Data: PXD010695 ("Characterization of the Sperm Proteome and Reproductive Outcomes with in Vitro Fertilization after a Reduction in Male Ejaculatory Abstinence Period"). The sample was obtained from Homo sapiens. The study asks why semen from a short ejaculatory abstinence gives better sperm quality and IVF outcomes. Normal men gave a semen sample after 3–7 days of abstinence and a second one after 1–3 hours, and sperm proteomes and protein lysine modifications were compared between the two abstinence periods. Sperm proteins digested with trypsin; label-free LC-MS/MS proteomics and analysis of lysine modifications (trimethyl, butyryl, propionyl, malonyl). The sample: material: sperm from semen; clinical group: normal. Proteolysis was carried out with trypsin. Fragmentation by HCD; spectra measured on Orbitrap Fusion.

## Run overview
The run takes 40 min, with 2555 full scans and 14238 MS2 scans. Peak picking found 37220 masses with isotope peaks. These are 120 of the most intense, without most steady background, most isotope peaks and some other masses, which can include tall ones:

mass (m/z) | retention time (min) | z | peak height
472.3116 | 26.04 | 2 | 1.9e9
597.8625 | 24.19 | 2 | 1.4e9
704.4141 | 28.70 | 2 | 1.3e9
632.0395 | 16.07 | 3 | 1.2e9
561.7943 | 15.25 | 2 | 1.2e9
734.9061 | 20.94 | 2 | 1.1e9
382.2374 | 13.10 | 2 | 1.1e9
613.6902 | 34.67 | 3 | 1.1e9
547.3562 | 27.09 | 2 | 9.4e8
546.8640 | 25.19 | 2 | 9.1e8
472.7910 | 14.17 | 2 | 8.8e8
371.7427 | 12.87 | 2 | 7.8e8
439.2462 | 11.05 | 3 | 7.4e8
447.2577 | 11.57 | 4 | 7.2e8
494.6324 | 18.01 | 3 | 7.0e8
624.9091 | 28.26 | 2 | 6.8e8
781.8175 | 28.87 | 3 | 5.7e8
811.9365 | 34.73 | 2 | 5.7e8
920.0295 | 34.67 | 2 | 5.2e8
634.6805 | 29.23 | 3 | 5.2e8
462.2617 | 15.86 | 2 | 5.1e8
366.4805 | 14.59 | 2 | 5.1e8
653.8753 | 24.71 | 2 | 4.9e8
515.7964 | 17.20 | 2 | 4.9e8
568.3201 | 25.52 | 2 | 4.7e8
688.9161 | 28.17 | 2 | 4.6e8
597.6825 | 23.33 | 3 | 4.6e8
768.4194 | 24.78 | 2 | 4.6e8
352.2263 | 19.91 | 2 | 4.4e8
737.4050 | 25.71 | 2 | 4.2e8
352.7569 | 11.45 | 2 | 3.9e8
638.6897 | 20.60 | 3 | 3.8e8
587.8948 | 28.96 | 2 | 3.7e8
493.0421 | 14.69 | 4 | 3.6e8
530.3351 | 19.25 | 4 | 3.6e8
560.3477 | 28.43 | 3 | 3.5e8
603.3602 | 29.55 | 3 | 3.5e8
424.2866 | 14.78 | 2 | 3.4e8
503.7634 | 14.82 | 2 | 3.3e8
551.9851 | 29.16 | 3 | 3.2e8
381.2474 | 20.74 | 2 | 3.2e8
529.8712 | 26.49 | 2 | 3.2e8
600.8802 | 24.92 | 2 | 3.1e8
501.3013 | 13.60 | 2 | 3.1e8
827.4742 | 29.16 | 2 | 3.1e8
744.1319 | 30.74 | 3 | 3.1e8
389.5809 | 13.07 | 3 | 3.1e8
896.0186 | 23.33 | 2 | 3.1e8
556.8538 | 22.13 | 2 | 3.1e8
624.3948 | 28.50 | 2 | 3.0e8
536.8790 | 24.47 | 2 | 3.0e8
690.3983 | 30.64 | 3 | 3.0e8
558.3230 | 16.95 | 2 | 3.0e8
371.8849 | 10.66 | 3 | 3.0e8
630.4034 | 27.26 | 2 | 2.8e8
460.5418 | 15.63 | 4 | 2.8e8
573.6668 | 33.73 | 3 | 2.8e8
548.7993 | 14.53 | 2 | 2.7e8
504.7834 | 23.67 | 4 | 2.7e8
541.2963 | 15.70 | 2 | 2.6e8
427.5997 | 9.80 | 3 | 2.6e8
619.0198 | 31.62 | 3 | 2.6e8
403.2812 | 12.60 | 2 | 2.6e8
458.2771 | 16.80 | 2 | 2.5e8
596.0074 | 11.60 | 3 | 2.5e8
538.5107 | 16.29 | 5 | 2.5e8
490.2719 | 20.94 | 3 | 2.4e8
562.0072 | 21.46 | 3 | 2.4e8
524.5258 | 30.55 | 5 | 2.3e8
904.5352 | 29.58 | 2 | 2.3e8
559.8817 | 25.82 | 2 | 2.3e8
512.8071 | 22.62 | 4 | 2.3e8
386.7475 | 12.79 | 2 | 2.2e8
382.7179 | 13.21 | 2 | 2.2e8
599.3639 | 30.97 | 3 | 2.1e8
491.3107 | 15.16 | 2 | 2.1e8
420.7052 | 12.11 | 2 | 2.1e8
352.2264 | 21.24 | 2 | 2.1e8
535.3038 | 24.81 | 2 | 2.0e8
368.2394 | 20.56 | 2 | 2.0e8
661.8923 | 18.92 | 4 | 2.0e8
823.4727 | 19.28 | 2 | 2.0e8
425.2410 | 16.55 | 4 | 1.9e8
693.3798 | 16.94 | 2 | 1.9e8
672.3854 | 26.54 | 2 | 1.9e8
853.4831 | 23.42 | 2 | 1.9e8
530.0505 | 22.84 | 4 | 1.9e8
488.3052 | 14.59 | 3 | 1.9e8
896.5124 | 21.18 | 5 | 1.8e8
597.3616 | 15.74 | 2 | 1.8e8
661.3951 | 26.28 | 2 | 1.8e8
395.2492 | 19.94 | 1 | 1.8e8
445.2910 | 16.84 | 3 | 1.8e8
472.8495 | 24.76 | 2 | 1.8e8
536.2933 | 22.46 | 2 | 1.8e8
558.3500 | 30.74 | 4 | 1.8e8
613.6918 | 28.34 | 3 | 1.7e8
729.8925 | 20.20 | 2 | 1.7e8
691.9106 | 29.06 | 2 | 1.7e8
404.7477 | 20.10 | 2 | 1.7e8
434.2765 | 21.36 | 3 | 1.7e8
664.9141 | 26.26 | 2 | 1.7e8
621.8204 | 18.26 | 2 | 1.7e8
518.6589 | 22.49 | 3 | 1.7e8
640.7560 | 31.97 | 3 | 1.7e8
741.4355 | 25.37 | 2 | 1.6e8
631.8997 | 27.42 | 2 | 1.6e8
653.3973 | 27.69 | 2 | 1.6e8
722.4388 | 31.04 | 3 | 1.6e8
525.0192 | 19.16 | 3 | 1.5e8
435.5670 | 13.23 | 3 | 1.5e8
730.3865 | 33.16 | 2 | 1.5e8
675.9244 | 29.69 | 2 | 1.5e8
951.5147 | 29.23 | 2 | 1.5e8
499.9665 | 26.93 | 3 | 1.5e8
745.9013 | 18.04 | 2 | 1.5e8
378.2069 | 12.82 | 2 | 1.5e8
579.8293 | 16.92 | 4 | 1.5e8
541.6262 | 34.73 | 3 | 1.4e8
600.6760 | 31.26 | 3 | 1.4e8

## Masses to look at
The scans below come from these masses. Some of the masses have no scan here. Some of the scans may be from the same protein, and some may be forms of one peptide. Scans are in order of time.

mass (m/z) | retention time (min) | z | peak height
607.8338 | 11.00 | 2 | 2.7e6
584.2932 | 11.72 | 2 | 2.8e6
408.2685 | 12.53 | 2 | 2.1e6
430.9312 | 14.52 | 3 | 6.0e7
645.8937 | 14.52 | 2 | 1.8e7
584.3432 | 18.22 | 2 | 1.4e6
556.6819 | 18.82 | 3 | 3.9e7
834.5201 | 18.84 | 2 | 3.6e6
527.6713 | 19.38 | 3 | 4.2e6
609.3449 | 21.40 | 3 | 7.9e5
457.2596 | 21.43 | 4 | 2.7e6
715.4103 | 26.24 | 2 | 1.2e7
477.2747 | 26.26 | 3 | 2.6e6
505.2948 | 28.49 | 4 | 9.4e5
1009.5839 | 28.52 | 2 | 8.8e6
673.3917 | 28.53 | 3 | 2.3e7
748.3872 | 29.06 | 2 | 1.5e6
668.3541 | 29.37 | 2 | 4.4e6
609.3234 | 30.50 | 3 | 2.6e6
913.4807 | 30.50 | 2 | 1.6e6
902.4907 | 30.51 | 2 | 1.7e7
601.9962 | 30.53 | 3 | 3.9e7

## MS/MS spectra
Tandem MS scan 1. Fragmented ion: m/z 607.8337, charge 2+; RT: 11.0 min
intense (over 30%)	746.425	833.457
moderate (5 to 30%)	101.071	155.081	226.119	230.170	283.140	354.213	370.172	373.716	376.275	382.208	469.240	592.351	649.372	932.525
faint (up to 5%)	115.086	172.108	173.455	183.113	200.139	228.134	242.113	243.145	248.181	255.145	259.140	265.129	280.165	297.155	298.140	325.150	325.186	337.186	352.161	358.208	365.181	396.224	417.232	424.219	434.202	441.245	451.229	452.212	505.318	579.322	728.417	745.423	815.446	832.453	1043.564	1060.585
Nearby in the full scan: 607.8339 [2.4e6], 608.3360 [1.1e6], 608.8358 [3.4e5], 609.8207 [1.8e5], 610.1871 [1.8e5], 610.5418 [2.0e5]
Explained peaks: 746.43 (y(5)), 833.46 (y(6)), 283.14 (b(3)), 101.07 (imm(Q)), 932.53 (y(7)), 649.37 (y(4)), 354.21 (a(4)), 226.12 (internal-PQ), 469.24 (b(5)), 376.28 (y(1)), 382.21 (b(4)), 155.08 (b(2)), 373.72 (y(5)(2+)), 592.35 (y(3)), 230.17 (whole tag), 265.13 (b(3)-18), 505.32 (y(2)), 815.45 (y(6)-18), 441.25 (a(5)), 1060.59 (y(8)), 452.21 (b(5)-17), 451.23 (b(5)-18), 728.42 (y(5)-18), 417.23 (y(6)(2+)), 325.19 (internal-PQV), 1043.56 (y(8)-17), 255.15 (a(3)), 365.18 (b(4)-17), 228.13 (internal-QV), 579.32 (y(9)(2+)), 242.11 (internal-SPG), 200.14 (internal-QV-28)
Hits: {"GPQVSPGSEK[TMT6plex]": "confident"}

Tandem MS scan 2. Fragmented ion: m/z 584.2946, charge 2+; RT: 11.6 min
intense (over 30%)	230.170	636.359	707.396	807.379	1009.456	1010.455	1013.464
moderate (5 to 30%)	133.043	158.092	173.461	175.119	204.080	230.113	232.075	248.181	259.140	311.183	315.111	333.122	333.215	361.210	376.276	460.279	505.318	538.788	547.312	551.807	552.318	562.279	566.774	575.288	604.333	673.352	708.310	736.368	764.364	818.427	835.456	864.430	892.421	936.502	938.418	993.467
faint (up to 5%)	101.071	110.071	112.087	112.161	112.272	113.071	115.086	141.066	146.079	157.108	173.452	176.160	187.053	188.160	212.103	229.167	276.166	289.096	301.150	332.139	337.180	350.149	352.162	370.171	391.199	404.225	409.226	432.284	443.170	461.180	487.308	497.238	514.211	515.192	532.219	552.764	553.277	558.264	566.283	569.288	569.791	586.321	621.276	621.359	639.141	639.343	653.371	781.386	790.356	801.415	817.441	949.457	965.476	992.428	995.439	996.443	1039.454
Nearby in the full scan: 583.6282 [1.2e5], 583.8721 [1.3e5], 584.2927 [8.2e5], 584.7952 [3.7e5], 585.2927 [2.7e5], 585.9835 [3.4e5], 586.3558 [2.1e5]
Explained peaks: 807.38 (y(7)), 230.17 (whole tag), 175.12 (y(1)), 708.31 (y(6)), 361.21 (b(1)), 764.36 (b(5)), 892.42 (b(6)), 604.33 (b(4)), 460.28 (b(2)), 575.29 (prec-18(2+)), 736.37 (a(5)), 259.14 (y(2)-17), 993.47 (b(7)), 547.31 (b(3)), 333.22 (a(1)), 158.09 (y(1)-17), 133.04 (imm(C(cam))), 864.43 (a(6)), 621.28 (y(5)), 965.48 (a(7)), 101.07 (imm(Q)), 276.17 (y(2)), 432.28 (a(2)), 112.09 (imm(R-17)), 586.32 (b(4)-18), 790.36 (y(7)-17), 404.23 (y(3)), 157.11 (y(1)-18)
Hits: {"[TMT6plex]-MVSGC[Carbamidomethyl]QTR": "confident"}

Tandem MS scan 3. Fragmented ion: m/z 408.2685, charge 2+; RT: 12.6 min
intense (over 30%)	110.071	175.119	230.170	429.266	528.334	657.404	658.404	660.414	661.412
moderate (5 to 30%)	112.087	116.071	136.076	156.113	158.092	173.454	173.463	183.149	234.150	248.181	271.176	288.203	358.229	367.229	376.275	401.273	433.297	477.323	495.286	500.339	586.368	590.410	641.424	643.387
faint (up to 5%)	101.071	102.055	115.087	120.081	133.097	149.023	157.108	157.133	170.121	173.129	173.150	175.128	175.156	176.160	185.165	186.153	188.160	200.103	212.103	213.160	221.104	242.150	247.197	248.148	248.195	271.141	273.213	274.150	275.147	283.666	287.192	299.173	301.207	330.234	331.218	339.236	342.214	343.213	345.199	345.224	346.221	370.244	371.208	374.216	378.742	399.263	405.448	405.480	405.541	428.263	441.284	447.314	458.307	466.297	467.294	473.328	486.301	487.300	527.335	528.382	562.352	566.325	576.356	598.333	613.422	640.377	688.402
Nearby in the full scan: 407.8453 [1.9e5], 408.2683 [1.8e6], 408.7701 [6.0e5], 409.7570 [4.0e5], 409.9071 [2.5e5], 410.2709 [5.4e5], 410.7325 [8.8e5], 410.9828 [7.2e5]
Explained peaks: no ion series assigned
Hits: no confident match

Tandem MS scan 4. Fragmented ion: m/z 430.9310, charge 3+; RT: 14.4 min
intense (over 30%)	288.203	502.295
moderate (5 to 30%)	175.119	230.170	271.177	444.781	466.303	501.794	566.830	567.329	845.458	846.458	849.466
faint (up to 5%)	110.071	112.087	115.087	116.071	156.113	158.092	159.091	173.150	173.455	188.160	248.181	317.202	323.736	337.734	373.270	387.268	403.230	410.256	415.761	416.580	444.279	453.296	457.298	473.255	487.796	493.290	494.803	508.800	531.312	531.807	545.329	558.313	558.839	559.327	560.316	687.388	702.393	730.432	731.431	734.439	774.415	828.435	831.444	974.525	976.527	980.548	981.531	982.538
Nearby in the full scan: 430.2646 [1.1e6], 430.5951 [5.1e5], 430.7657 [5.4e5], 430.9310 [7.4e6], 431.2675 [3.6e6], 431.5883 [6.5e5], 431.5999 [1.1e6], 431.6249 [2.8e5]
Explained peaks: 502.30 (b(5)(2+)), 288.20 (y(2)), 175.12 (y(1)), 444.78 (b(4)(2+)), 230.17 (whole tag), 271.18 (y(2)-17), 403.23 (y(3)), 158.09 (y(1)-17), 558.84 (b(6)(2+)), 337.73 (b(2)(2+)), 112.09 (imm(R-17)), 387.27 (b(3)(2+)), 317.20 (b(1)), 487.80 (y(6)(2+)), 493.29 (b(5)-18(2+)), 687.39 (internal-K[TMT6plex]VDD)
Hits: {"[TMT6plex]-SK[TMT6plex]VDDLR": "confident"}

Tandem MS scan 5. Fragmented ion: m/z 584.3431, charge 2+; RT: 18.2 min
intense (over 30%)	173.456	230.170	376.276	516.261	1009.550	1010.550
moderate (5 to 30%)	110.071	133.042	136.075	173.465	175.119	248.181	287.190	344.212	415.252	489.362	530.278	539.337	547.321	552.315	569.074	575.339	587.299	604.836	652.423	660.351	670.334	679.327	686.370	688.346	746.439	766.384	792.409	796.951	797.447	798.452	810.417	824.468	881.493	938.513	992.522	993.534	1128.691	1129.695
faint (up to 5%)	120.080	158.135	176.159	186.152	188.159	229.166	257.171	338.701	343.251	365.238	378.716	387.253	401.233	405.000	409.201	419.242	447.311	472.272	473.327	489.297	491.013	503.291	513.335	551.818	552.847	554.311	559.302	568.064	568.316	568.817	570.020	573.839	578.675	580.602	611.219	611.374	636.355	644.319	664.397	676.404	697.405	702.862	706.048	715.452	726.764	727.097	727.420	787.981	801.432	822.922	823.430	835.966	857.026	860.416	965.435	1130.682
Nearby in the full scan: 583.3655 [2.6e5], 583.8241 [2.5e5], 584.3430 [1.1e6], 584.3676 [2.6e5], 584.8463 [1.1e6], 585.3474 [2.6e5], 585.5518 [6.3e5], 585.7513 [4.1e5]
Explained peaks: 230.17 (whole tag), 376.28 (y(1)), 516.26 (b(4)), 652.42 (y(3)), 792.41 (b(6)), 679.33 (b(5)), 489.36 (y(2)), 575.34 (prec-18(2+)), 344.21 (b(2)), 287.19 (b(1)), 136.08 (imm(Y)), 824.47 (y(5)), 881.49 (y(6)), 401.23 (b(3))
Hits: {"[TMT6plex]-GGGDYLK[TMT6plex]": "confident"}

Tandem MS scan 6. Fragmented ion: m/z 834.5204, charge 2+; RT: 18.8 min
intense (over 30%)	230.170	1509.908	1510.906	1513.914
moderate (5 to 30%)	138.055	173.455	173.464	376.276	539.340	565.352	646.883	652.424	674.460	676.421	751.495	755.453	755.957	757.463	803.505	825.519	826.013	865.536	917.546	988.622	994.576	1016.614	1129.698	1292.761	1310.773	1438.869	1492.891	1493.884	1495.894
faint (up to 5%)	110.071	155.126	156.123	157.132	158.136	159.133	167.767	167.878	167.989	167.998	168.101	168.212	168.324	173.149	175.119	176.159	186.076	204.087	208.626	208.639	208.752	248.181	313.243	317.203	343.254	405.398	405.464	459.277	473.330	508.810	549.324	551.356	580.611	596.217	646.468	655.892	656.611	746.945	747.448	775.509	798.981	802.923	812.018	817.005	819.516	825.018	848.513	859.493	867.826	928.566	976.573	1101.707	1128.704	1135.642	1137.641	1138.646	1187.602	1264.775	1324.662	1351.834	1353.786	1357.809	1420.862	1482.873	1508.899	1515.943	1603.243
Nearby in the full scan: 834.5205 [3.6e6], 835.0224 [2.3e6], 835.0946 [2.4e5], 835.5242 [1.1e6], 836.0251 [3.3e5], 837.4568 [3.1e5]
Explained peaks: 230.17 (whole tag), 826.01 (prec-17(2+)), 376.28 (y(1)), 1129.70 (b(6)), 825.52 (prec-18(2+)), 1016.61 (b(5)), 539.34 (y(2)), 1292.76 (b(7)), 652.42 (y(3)), 917.55 (b(4)), 865.54 (y(5)), 803.51 (b(3)), 988.62 (a(5)), 994.58 (y(6)), 646.88 (b(7)(2+)), 676.42 (y(7)(2+)), 674.46 (b(2)), 751.50 (y(4)), 565.35 (b(6)(2+)), 508.81 (b(5)(2+)), 1351.83 (y(7)), 775.51 (a(3)), 1101.71 (a(6)), 317.20 (b(1)), 646.47 (a(2)), 848.51 (y(5)-17), 976.57 (y(6)-18), 459.28 (b(4)(2+))
Hits: {"[TMT6plex]-SK[TMT6plex]ENVLYK[TMT6plex]": "confident"}

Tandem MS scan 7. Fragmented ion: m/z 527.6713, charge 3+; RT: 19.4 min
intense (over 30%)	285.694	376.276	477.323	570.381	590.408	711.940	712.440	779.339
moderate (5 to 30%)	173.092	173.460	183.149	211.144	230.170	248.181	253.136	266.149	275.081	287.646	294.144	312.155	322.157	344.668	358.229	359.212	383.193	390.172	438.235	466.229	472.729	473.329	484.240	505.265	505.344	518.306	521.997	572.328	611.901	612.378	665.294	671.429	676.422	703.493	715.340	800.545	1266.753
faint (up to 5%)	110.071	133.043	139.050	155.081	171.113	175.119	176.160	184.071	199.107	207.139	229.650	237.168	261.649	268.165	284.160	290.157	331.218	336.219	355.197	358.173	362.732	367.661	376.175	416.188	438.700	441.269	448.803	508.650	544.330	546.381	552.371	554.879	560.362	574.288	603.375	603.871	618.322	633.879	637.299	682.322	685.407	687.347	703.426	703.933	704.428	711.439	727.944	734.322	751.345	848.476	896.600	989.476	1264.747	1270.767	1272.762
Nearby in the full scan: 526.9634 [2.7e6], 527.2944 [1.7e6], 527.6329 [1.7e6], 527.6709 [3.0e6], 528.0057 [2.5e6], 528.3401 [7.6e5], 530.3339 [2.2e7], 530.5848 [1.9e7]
Explained peaks: 376.28 (y(1)), 230.17 (whole tag), 611.90 (y(6)(2+)), 505.34 (y(4)(2+)), 522.00 (prec-17(3+)), 359.21 (b(1)), 572.33 (b(3)), 685.41 (b(4)), 554.88 (y(5)(2+)), 448.80 (y(3)(2+)), 603.87 (b(6)(2+) iso1), 331.22 (a(1)), 896.60 (y(3)), 544.33 (a(3)), 603.38 (b(6)(2+)), 848.48 (b(5))
Hits: {"[TMT6plex]-ENVLYK[TMT6plex]K[TMT6plex]": "probable"}

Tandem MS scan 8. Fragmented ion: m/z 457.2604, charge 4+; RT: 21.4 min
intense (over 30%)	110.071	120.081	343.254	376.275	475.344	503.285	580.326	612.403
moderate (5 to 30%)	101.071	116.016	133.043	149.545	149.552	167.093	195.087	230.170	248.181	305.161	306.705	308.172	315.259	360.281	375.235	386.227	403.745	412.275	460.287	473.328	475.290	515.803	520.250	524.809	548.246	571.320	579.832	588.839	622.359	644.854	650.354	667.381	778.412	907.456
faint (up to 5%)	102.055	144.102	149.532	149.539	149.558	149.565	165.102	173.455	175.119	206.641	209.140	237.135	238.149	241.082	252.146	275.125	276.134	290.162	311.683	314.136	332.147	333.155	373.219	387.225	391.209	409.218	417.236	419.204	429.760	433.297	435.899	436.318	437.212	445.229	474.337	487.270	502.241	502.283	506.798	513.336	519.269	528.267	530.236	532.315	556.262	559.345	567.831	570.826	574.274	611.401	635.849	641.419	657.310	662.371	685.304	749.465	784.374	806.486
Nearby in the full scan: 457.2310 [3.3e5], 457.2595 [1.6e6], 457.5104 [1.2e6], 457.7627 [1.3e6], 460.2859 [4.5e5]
Explained peaks: 503.29 (b(2)), 120.08 (imm(F)), 612.40 (y(3)), 376.28 (y(1)), 475.34 (y(2)), 580.33 (y(8)-17(2+)), 343.25 (b(1)), 110.07 (imm(H)), 650.35 (b(3)), 515.80 (y(7)-18(2+)), 460.29 (y(6)(2+)), 524.81 (y(7)(2+)), 306.71 (y(3)(2+)), 230.17 (whole tag), 475.29 (a(2)), 375.24 (y(4)(2+)), 403.75 (y(5)(2+)), 622.36 (a(3)), 315.26 (a(1)), 778.41 (b(4)), 133.04 (imm(C(cam))), 195.09 (internal-GH), 101.07 (imm(Q)), 588.84 (y(8)(2+)), 167.09 (internal-GH-28), 907.46 (b(5)), 579.83 (y(8)-18(2+)), 308.17 (internal-LGH), 102.06 (imm(E)), 806.49 (y(5)), 275.13 (internal-HH), 437.21 (internal-ELGH), 237.14 (internal-HV), 209.14 (internal-HV-28), 749.47 (y(4)), 276.13 (internal-FQ), 662.37 (y(9)(2+)), 445.23 (internal-LGHH), 332.15 (internal-GHH)
Hits: {"[TMT6plex]-LC[Carbamidomethyl]FQELGHHVK[TMT6plex]": "confident"}

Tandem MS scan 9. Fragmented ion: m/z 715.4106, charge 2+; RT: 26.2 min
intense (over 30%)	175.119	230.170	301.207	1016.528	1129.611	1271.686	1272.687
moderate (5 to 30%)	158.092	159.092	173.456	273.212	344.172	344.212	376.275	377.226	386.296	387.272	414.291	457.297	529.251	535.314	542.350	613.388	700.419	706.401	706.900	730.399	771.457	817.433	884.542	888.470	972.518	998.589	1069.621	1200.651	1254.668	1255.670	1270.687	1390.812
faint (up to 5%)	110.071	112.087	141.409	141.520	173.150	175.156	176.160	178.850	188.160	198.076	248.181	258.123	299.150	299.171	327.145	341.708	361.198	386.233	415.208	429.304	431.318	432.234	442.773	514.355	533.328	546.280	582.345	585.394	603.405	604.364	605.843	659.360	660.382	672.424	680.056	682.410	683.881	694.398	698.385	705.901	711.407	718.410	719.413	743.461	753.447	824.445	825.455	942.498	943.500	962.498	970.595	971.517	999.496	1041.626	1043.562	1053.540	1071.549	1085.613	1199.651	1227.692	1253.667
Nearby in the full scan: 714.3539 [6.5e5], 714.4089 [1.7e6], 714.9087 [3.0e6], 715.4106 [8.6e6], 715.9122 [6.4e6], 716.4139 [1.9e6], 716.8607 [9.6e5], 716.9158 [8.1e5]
Explained peaks: 230.17 (whole tag), 301.21 (b(1)), 1129.61 (y(10)), 175.12 (y(1)), 1016.53 (y(9)), 771.46 (b(6)), 706.90 (prec-17(2+)), 888.47 (y(8)), 542.35 (b(3)), 414.29 (b(2)), 1069.62 (b(9)), 706.40 (prec-18(2+)), 998.59 (b(8)), 700.42 (b(5)), 817.43 (y(7)), 273.21 (a(1)), 159.09 (imm(W)), 884.54 (b(7)), 613.39 (b(4)), 344.17 (y(2)-17), 386.30 (a(2)), 158.09 (y(1)-17), 529.25 (y(4)-17), 730.40 (y(6)), 753.45 (b(6)-18), 546.28 (y(4)), 514.36 (a(3)), 432.23 (y(3)), 682.41 (b(5)-18), 361.20 (y(2)), 659.36 (y(5)), 415.21 (y(3)-17), 585.39 (a(4)), 258.12 (internal-AW), 970.60 (a(8)), 299.17 (internal-ALN), 999.50 (y(9)-17), 1041.63 (a(9)), 743.46 (a(6)), 672.42 (a(5)), 112.09 (imm(R-17))
Hits: {"[TMT6plex]-ALQASALNAWR": "confident"}

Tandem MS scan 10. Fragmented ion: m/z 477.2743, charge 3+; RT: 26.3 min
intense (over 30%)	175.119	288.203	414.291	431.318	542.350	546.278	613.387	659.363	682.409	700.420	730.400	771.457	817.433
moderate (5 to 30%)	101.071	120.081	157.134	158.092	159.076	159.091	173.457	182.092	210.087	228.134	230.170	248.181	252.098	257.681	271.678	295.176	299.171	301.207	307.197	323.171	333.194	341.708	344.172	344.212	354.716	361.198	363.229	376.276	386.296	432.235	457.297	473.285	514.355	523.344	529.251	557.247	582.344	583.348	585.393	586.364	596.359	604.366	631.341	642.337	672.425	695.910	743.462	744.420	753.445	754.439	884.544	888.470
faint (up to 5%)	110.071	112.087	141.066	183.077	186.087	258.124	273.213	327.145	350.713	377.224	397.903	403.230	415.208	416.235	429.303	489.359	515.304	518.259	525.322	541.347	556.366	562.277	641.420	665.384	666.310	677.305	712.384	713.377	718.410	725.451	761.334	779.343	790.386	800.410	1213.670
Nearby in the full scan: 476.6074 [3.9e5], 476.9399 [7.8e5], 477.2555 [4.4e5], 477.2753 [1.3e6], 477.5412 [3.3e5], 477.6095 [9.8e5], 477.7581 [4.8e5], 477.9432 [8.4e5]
The same neutral mass as scan 9, at another charge and at about the same time. Recurring here: that scan's y(1), y(2), y(3), y(4), y(5), y(6), y(7) and y(8).
Explained peaks: 542.35 (b(3)), 546.28 (y(4)), 414.29 (b(2)), 659.36 (y(5)), 730.40 (y(6)), 613.39 (b(4)), 817.43 (y(7)), 771.46 (b(6)), 682.41 (b(5)-18), 700.42 (b(5)), 175.12 (y(1)), 301.21 (b(1)), 432.24 (y(3)), 230.17 (whole tag), 888.47 (y(8)), 529.25 (y(4)-17), 361.20 (y(2)), 344.17 (y(2)-17), 101.07 (imm(Q)), 753.45 (b(6)-18), 159.09 (imm(W)), 514.36 (a(3)), 386.30 (a(2)), 158.09 (y(1)-17), 743.46 (a(6)), 585.39 (a(4)), 642.34 (y(5)-17), 159.08 (internal-AS), 228.13 (internal-LN), 299.17 (internal-ALN), 672.43 (a(5)), 596.36 (b(4)-17), 884.54 (b(7)), 141.07 (internal-AS-18), 713.38 (y(6)-17), 800.41 (y(7)-17), 415.21 (y(3)-17), 273.21 (a(1)), 258.12 (internal-AW), 186.09 (internal-NA), 525.32 (b(3)-17), 112.09 (imm(R-17))
Hits: {"[TMT6plex]-ALQASALNAWR": "confident"}

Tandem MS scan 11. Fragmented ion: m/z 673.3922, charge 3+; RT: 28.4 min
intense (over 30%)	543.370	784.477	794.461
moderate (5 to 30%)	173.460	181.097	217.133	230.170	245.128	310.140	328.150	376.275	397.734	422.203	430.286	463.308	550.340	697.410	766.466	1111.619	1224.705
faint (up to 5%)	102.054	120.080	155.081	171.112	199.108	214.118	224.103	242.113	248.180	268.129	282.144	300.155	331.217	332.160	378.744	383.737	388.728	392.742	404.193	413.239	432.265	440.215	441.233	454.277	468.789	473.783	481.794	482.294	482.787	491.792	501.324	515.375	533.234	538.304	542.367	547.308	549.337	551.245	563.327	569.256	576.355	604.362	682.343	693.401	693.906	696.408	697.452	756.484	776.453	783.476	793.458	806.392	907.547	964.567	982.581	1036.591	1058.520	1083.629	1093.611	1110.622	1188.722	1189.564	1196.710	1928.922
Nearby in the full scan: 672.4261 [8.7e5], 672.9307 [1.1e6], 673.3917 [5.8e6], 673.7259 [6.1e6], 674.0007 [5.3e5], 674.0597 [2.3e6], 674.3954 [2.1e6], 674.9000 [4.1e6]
Explained peaks: 794.46 (y(5)), 543.37 (b(3)), 784.48 (b(6)), 550.34 (y(3)), 1111.62 (b(9)), 397.73 (y(5)(2+)), 697.41 (y(4)), 217.13 (internal-PF-28), 310.14 (internal-PTE-18), 463.31 (y(2)), 181.10 (internal-PT-18), 766.47 (b(6)-18), 430.29 (b(2)), 1224.71 (b(10)), 376.28 (y(1)), 328.15 (internal-PTE), 245.13 (internal-PF), 230.17 (whole tag), 569.26 (internal-PGSPTE), 756.48 (a(6)), 907.55 (y(6)), 697.45 (b(5)), 964.57 (b(8)-18), 982.58 (b(8)), 199.11 (internal-PT), 515.38 (a(3)), 242.11 (internal-PGS), 388.73 (y(5)-18(2+)), 120.08 (imm(F)), 171.11 (internal-PT-28), 1083.63 (a(9)), 332.16 (internal-PFS), 776.45 (y(5)-18), 102.05 (imm(E)), 224.10 (internal-PGS-18), 331.22 (b(1)), 1093.61 (b(9)-18), 1036.59 (y(7)), 1196.71 (a(10)), 441.23 (internal-PTEI), 454.28 (y(6)(2+)), 155.08 (internal-PG), 440.22 (internal-PGSPT)
Hits: {"[TMT6plex]-TVIPGSPTEIPFSSK[TMT6plex]": "confident"}

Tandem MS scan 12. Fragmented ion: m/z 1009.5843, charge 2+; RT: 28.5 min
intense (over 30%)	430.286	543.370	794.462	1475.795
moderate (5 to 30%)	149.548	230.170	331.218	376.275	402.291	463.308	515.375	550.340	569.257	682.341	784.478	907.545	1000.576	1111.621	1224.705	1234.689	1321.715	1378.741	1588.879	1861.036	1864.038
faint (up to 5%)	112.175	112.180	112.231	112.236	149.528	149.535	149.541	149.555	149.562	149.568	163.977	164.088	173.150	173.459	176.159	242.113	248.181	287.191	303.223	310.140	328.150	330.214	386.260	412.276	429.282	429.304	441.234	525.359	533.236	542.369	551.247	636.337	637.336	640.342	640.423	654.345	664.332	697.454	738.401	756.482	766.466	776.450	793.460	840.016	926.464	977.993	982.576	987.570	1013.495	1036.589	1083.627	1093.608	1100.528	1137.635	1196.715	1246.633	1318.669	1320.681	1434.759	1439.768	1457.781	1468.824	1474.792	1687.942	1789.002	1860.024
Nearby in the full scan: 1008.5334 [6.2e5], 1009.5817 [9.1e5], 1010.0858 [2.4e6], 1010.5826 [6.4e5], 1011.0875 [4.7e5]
The same neutral mass as scan 11, at another charge and at about the same time. The peaks in common include scan 11's b(9), b(10), y(1), y(2), y(3), y(5), y(6) and y(7).
Explained peaks: 543.37 (b(3)), 794.46 (y(5)), 1475.80 (y(12)), 430.29 (b(2)), 1234.69 (y(9)), 331.22 (b(1)), 230.17 (whole tag), 515.38 (a(3)), 784.48 (b(6)), 1224.71 (b(10)), 1111.62 (b(9)), 907.55 (y(6)), 402.29 (a(2)), 550.34 (y(3)), 1588.88 (y(13)), 463.31 (y(2)), 1378.74 (y(11)), 376.28 (y(1)), 1000.58 (prec-18(2+)), 569.26 (internal-PGSPTE), 1321.72 (y(10)), 1457.78 (y(12)-18), 738.40 (y(12)(2+)), 756.48 (a(6)), 412.28 (b(2)-18), 303.22 (a(1)), 1036.59 (y(7)), 441.23 (internal-PTEI), 328.15 (internal-PTE), 776.45 (y(5)-18), 1687.94 (y(14)), 1137.64 (y(8)), 766.47 (b(6)-18), 640.42 (b(4)), 1196.72 (a(10)), 1083.63 (a(9)), 242.11 (internal-PGS), 525.36 (b(3)-18), 1468.82 (b(12)), 1093.61 (b(9)-18), 982.58 (b(8)), 310.14 (internal-PTE-18)
Hits: {"[TMT6plex]-TVIPGSPTEIPFSSK[TMT6plex]": "confident"}

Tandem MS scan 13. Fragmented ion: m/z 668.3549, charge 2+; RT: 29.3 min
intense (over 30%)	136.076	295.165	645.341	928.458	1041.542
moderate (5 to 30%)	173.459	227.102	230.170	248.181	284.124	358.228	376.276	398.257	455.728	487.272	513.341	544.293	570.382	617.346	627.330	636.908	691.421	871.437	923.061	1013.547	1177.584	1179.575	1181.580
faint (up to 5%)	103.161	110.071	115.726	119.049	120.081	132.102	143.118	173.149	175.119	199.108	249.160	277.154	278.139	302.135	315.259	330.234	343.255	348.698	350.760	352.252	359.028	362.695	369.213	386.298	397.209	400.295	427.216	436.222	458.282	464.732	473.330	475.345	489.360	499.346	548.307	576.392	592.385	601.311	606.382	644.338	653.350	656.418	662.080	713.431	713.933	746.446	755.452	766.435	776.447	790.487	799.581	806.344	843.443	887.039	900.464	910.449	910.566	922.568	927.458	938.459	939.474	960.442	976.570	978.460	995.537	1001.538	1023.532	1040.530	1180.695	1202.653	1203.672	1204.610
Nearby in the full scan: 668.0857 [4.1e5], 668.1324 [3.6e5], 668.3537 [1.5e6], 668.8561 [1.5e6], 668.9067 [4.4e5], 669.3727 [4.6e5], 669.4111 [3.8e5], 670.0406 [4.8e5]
Explained peaks: 928.46 (b(7)), 136.08 (imm(Y)), 645.34 (b(4)), 1041.54 (b(8)), 295.17 (y(2)), 1013.55 (a(8)), 284.12 (internal-PEG), 230.17 (whole tag), 871.44 (b(6)), 617.35 (a(4)), 627.33 (b(4)-18), 227.10 (internal-PE), 544.29 (b(3)), 487.27 (b(2)), 358.23 (b(1)), 397.21 (internal-PEGL), 843.44 (a(6)), 900.46 (a(7)), 199.11 (internal-TP), 910.45 (b(7)-18), 1023.53 (b(8)-18), 1204.61 (b(9)), 132.10 (y(1)), 277.15 (y(2)-18), 330.23 (a(1))
Hits: {"[TMT6plex]-QEGTPEGLYL": "confident"}
Another precursor seems to contribute: [TMT6plex]-LK[TMT6plex]VPEWVDTVK[TMT6plex] [z=3] - 376.28 (y(1)), 475.35 (y(2)), 576.39 (y(3)), 691.42 (y(4)), 790.49 (y(5)), 799.58 (b(3)), 976.57 (y(6))

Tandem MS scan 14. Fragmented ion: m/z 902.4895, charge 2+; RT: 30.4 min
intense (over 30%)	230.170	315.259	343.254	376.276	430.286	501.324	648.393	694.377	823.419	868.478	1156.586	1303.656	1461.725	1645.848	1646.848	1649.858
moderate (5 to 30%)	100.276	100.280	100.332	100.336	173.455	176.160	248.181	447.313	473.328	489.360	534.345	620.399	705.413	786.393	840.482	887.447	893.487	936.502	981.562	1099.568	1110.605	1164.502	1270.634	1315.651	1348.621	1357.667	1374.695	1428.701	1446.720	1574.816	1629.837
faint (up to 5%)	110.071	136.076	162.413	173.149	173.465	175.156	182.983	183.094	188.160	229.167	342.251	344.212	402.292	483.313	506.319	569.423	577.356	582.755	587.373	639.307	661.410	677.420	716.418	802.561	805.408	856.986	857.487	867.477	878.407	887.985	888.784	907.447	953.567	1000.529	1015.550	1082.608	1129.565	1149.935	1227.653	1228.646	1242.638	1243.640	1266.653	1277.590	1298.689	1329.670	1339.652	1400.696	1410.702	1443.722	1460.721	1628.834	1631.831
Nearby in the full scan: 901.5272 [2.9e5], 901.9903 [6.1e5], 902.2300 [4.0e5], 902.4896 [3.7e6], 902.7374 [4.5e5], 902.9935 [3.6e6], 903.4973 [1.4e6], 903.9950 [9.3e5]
Explained peaks: 230.17 (whole tag), 1461.73 (y(11)), 343.25 (b(1)), 1156.59 (y(8)), 868.48 (b(6)), 376.28 (y(1)), 694.38 (y(4)), 315.26 (a(1)), 501.32 (b(3)), 1303.66 (y(9)), 823.42 (y(5)), 648.39 (b(4)), 430.29 (b(2)), 705.41 (b(5)), 936.50 (y(6)), 1110.61 (b(8)), 981.56 (b(7)), 447.31 (y(2)), 893.49 (prec-18(2+)), 1374.70 (y(10)), 1099.57 (y(7)), 840.48 (a(6)), 534.35 (y(3)), 473.33 (a(3)), 1428.70 (b(11)), 1357.67 (b(10)), 620.40 (a(4)), 1270.63 (b(9)), 136.08 (imm(Y)), 1243.64 (a(9) iso1), 805.41 (y(5)-18), 1242.64 (a(9)), 402.29 (a(2)), 1443.72 (y(11)-18), 953.57 (a(7)), 1082.61 (a(8)), 483.31 (b(3)-18), 1410.70 (b(11)-18), 1329.67 (a(10)), 1339.65 (b(10)-18), 677.42 (a(5))
Hits: {"[TMT6plex]-ISAFGYLEC[Carbamidomethyl]SAK[TMT6plex]": "confident"}

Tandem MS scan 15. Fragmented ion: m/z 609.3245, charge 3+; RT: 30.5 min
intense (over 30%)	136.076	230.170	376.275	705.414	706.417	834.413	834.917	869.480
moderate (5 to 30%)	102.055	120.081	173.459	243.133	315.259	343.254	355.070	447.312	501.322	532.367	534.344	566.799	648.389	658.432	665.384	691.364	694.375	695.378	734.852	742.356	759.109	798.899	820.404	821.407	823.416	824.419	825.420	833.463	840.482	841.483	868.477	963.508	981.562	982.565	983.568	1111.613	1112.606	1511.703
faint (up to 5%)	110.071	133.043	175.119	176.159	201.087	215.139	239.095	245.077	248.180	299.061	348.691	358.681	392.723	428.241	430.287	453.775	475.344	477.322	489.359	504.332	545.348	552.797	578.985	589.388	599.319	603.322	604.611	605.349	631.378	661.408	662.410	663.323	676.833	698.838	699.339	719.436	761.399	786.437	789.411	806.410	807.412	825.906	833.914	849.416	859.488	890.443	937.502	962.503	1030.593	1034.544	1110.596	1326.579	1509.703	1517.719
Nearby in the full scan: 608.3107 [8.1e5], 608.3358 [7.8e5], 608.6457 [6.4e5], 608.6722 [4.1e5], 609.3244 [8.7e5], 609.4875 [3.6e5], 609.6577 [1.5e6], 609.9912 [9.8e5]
Compared with scan 14, the neutral mass is about 21.99 Da heavier. The peaks in common include scan 14's b(4), b(5), b(6), b(7), y(1), y(2), y(3) and y(4).
Explained peaks: 376.28 (y(1)), 230.17 (whole tag), 136.08 (imm(Y)), 705.41 (b(5)), 534.34 (y(3)), 868.48 (b(6)), 447.31 (y(2)), 694.38 (y(4)), 742.36 (y(11)(2+)), 343.25 (b(1)), 120.08 (imm(F)), 501.32 (b(3)), 648.39 (b(4)), 840.48 (a(6)), 315.26 (a(1)), 981.56 (b(7)), 133.04 (imm(C(cam))), 603.32 (prec-18(3+)), 430.29 (b(2)), 699.34 (y(10)(2+) iso1), 663.32 (y(9)(2+)), 698.84 (y(10)(2+))
Hits: {"[TMT6plex]-ISAFGYLEC[Carbamidomethyl]SAK[TMT6plex] + a sodium ion in place of a proton (+21.982 Da) (site open)": "probable"}

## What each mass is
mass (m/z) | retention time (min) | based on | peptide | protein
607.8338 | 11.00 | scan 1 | GPQVSPGSEK[TMT6plex] | SPACA7
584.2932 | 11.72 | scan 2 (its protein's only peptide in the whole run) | [TMT6plex]-MVSGC[Carbamidomethyl]QTR | LRRC47 (rests on one peptide)
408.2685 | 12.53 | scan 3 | unknown | -
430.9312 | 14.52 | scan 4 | [TMT6plex]-SK[TMT6plex]VDDLR | PSMC1
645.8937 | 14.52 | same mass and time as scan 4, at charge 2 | [TMT6plex]-SK[TMT6plex]VDDLR | PSMC1
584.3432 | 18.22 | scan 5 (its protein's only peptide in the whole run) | [TMT6plex]-GGGDYLK[TMT6plex] | AGPAT1 (rests on one peptide)
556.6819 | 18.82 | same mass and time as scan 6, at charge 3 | [TMT6plex]-SK[TMT6plex]ENVLYK[TMT6plex] | PSMC1
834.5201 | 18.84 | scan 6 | [TMT6plex]-SK[TMT6plex]ENVLYK[TMT6plex] | PSMC1
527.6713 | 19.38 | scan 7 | [TMT6plex]-ENVLYK[TMT6plex]K[TMT6plex] | PSMC1
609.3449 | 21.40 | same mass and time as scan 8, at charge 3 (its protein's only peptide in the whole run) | [TMT6plex]-LC[Carbamidomethyl]FQELGHHVK[TMT6plex] | KL (rests on one peptide)
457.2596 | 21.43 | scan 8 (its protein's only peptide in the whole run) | [TMT6plex]-LC[Carbamidomethyl]FQELGHHVK[TMT6plex] | KL (rests on one peptide)
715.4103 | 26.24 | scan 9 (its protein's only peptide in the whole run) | [TMT6plex]-ALQASALNAWR | ALDOC (rests on one peptide)
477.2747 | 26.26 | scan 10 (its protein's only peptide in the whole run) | [TMT6plex]-ALQASALNAWR | ALDOC (rests on one peptide)
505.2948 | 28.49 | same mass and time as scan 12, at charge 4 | [TMT6plex]-TVIPGSPTEIPFSSK[TMT6plex] | SPACA7
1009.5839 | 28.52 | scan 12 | [TMT6plex]-TVIPGSPTEIPFSSK[TMT6plex] | SPACA7
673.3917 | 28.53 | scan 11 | [TMT6plex]-TVIPGSPTEIPFSSK[TMT6plex] | SPACA7
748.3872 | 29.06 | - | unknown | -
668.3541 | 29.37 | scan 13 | [TMT6plex]-QEGTPEGLYL | PSMC1
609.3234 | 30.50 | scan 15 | [TMT6plex]-ISAFGYLEC[Carbamidomethyl]SAK[TMT6plex] with a sodium ion in place of a proton (+21.982 Da) (unlocalised) | RHOC
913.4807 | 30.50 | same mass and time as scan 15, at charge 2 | [TMT6plex]-ISAFGYLEC[Carbamidomethyl]SAK[TMT6plex], carrying a sodium ion in place of a proton (+21.982 Da) at an undetermined site | RHOC
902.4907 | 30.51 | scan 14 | [TMT6plex]-ISAFGYLEC[Carbamidomethyl]SAK[TMT6plex] | RHOC
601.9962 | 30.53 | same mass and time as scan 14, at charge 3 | [TMT6plex]-ISAFGYLEC[Carbamidomethyl]SAK[TMT6plex] | RHOC

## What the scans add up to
- Scans 1, 11 and 12: 2 peptides of Sperm acrosome-associated protein 7 (SPACA7, Q96KW9). These scans cover residues 28-42 and 134-143 of its 195 residues.
- Scans 4, 6, 7 and 13: 4 peptides of 26S proteasome regulatory subunit 4 (PSMC1, P62191). These scans cover residues 97-103 and 422-440 of its 440 residues.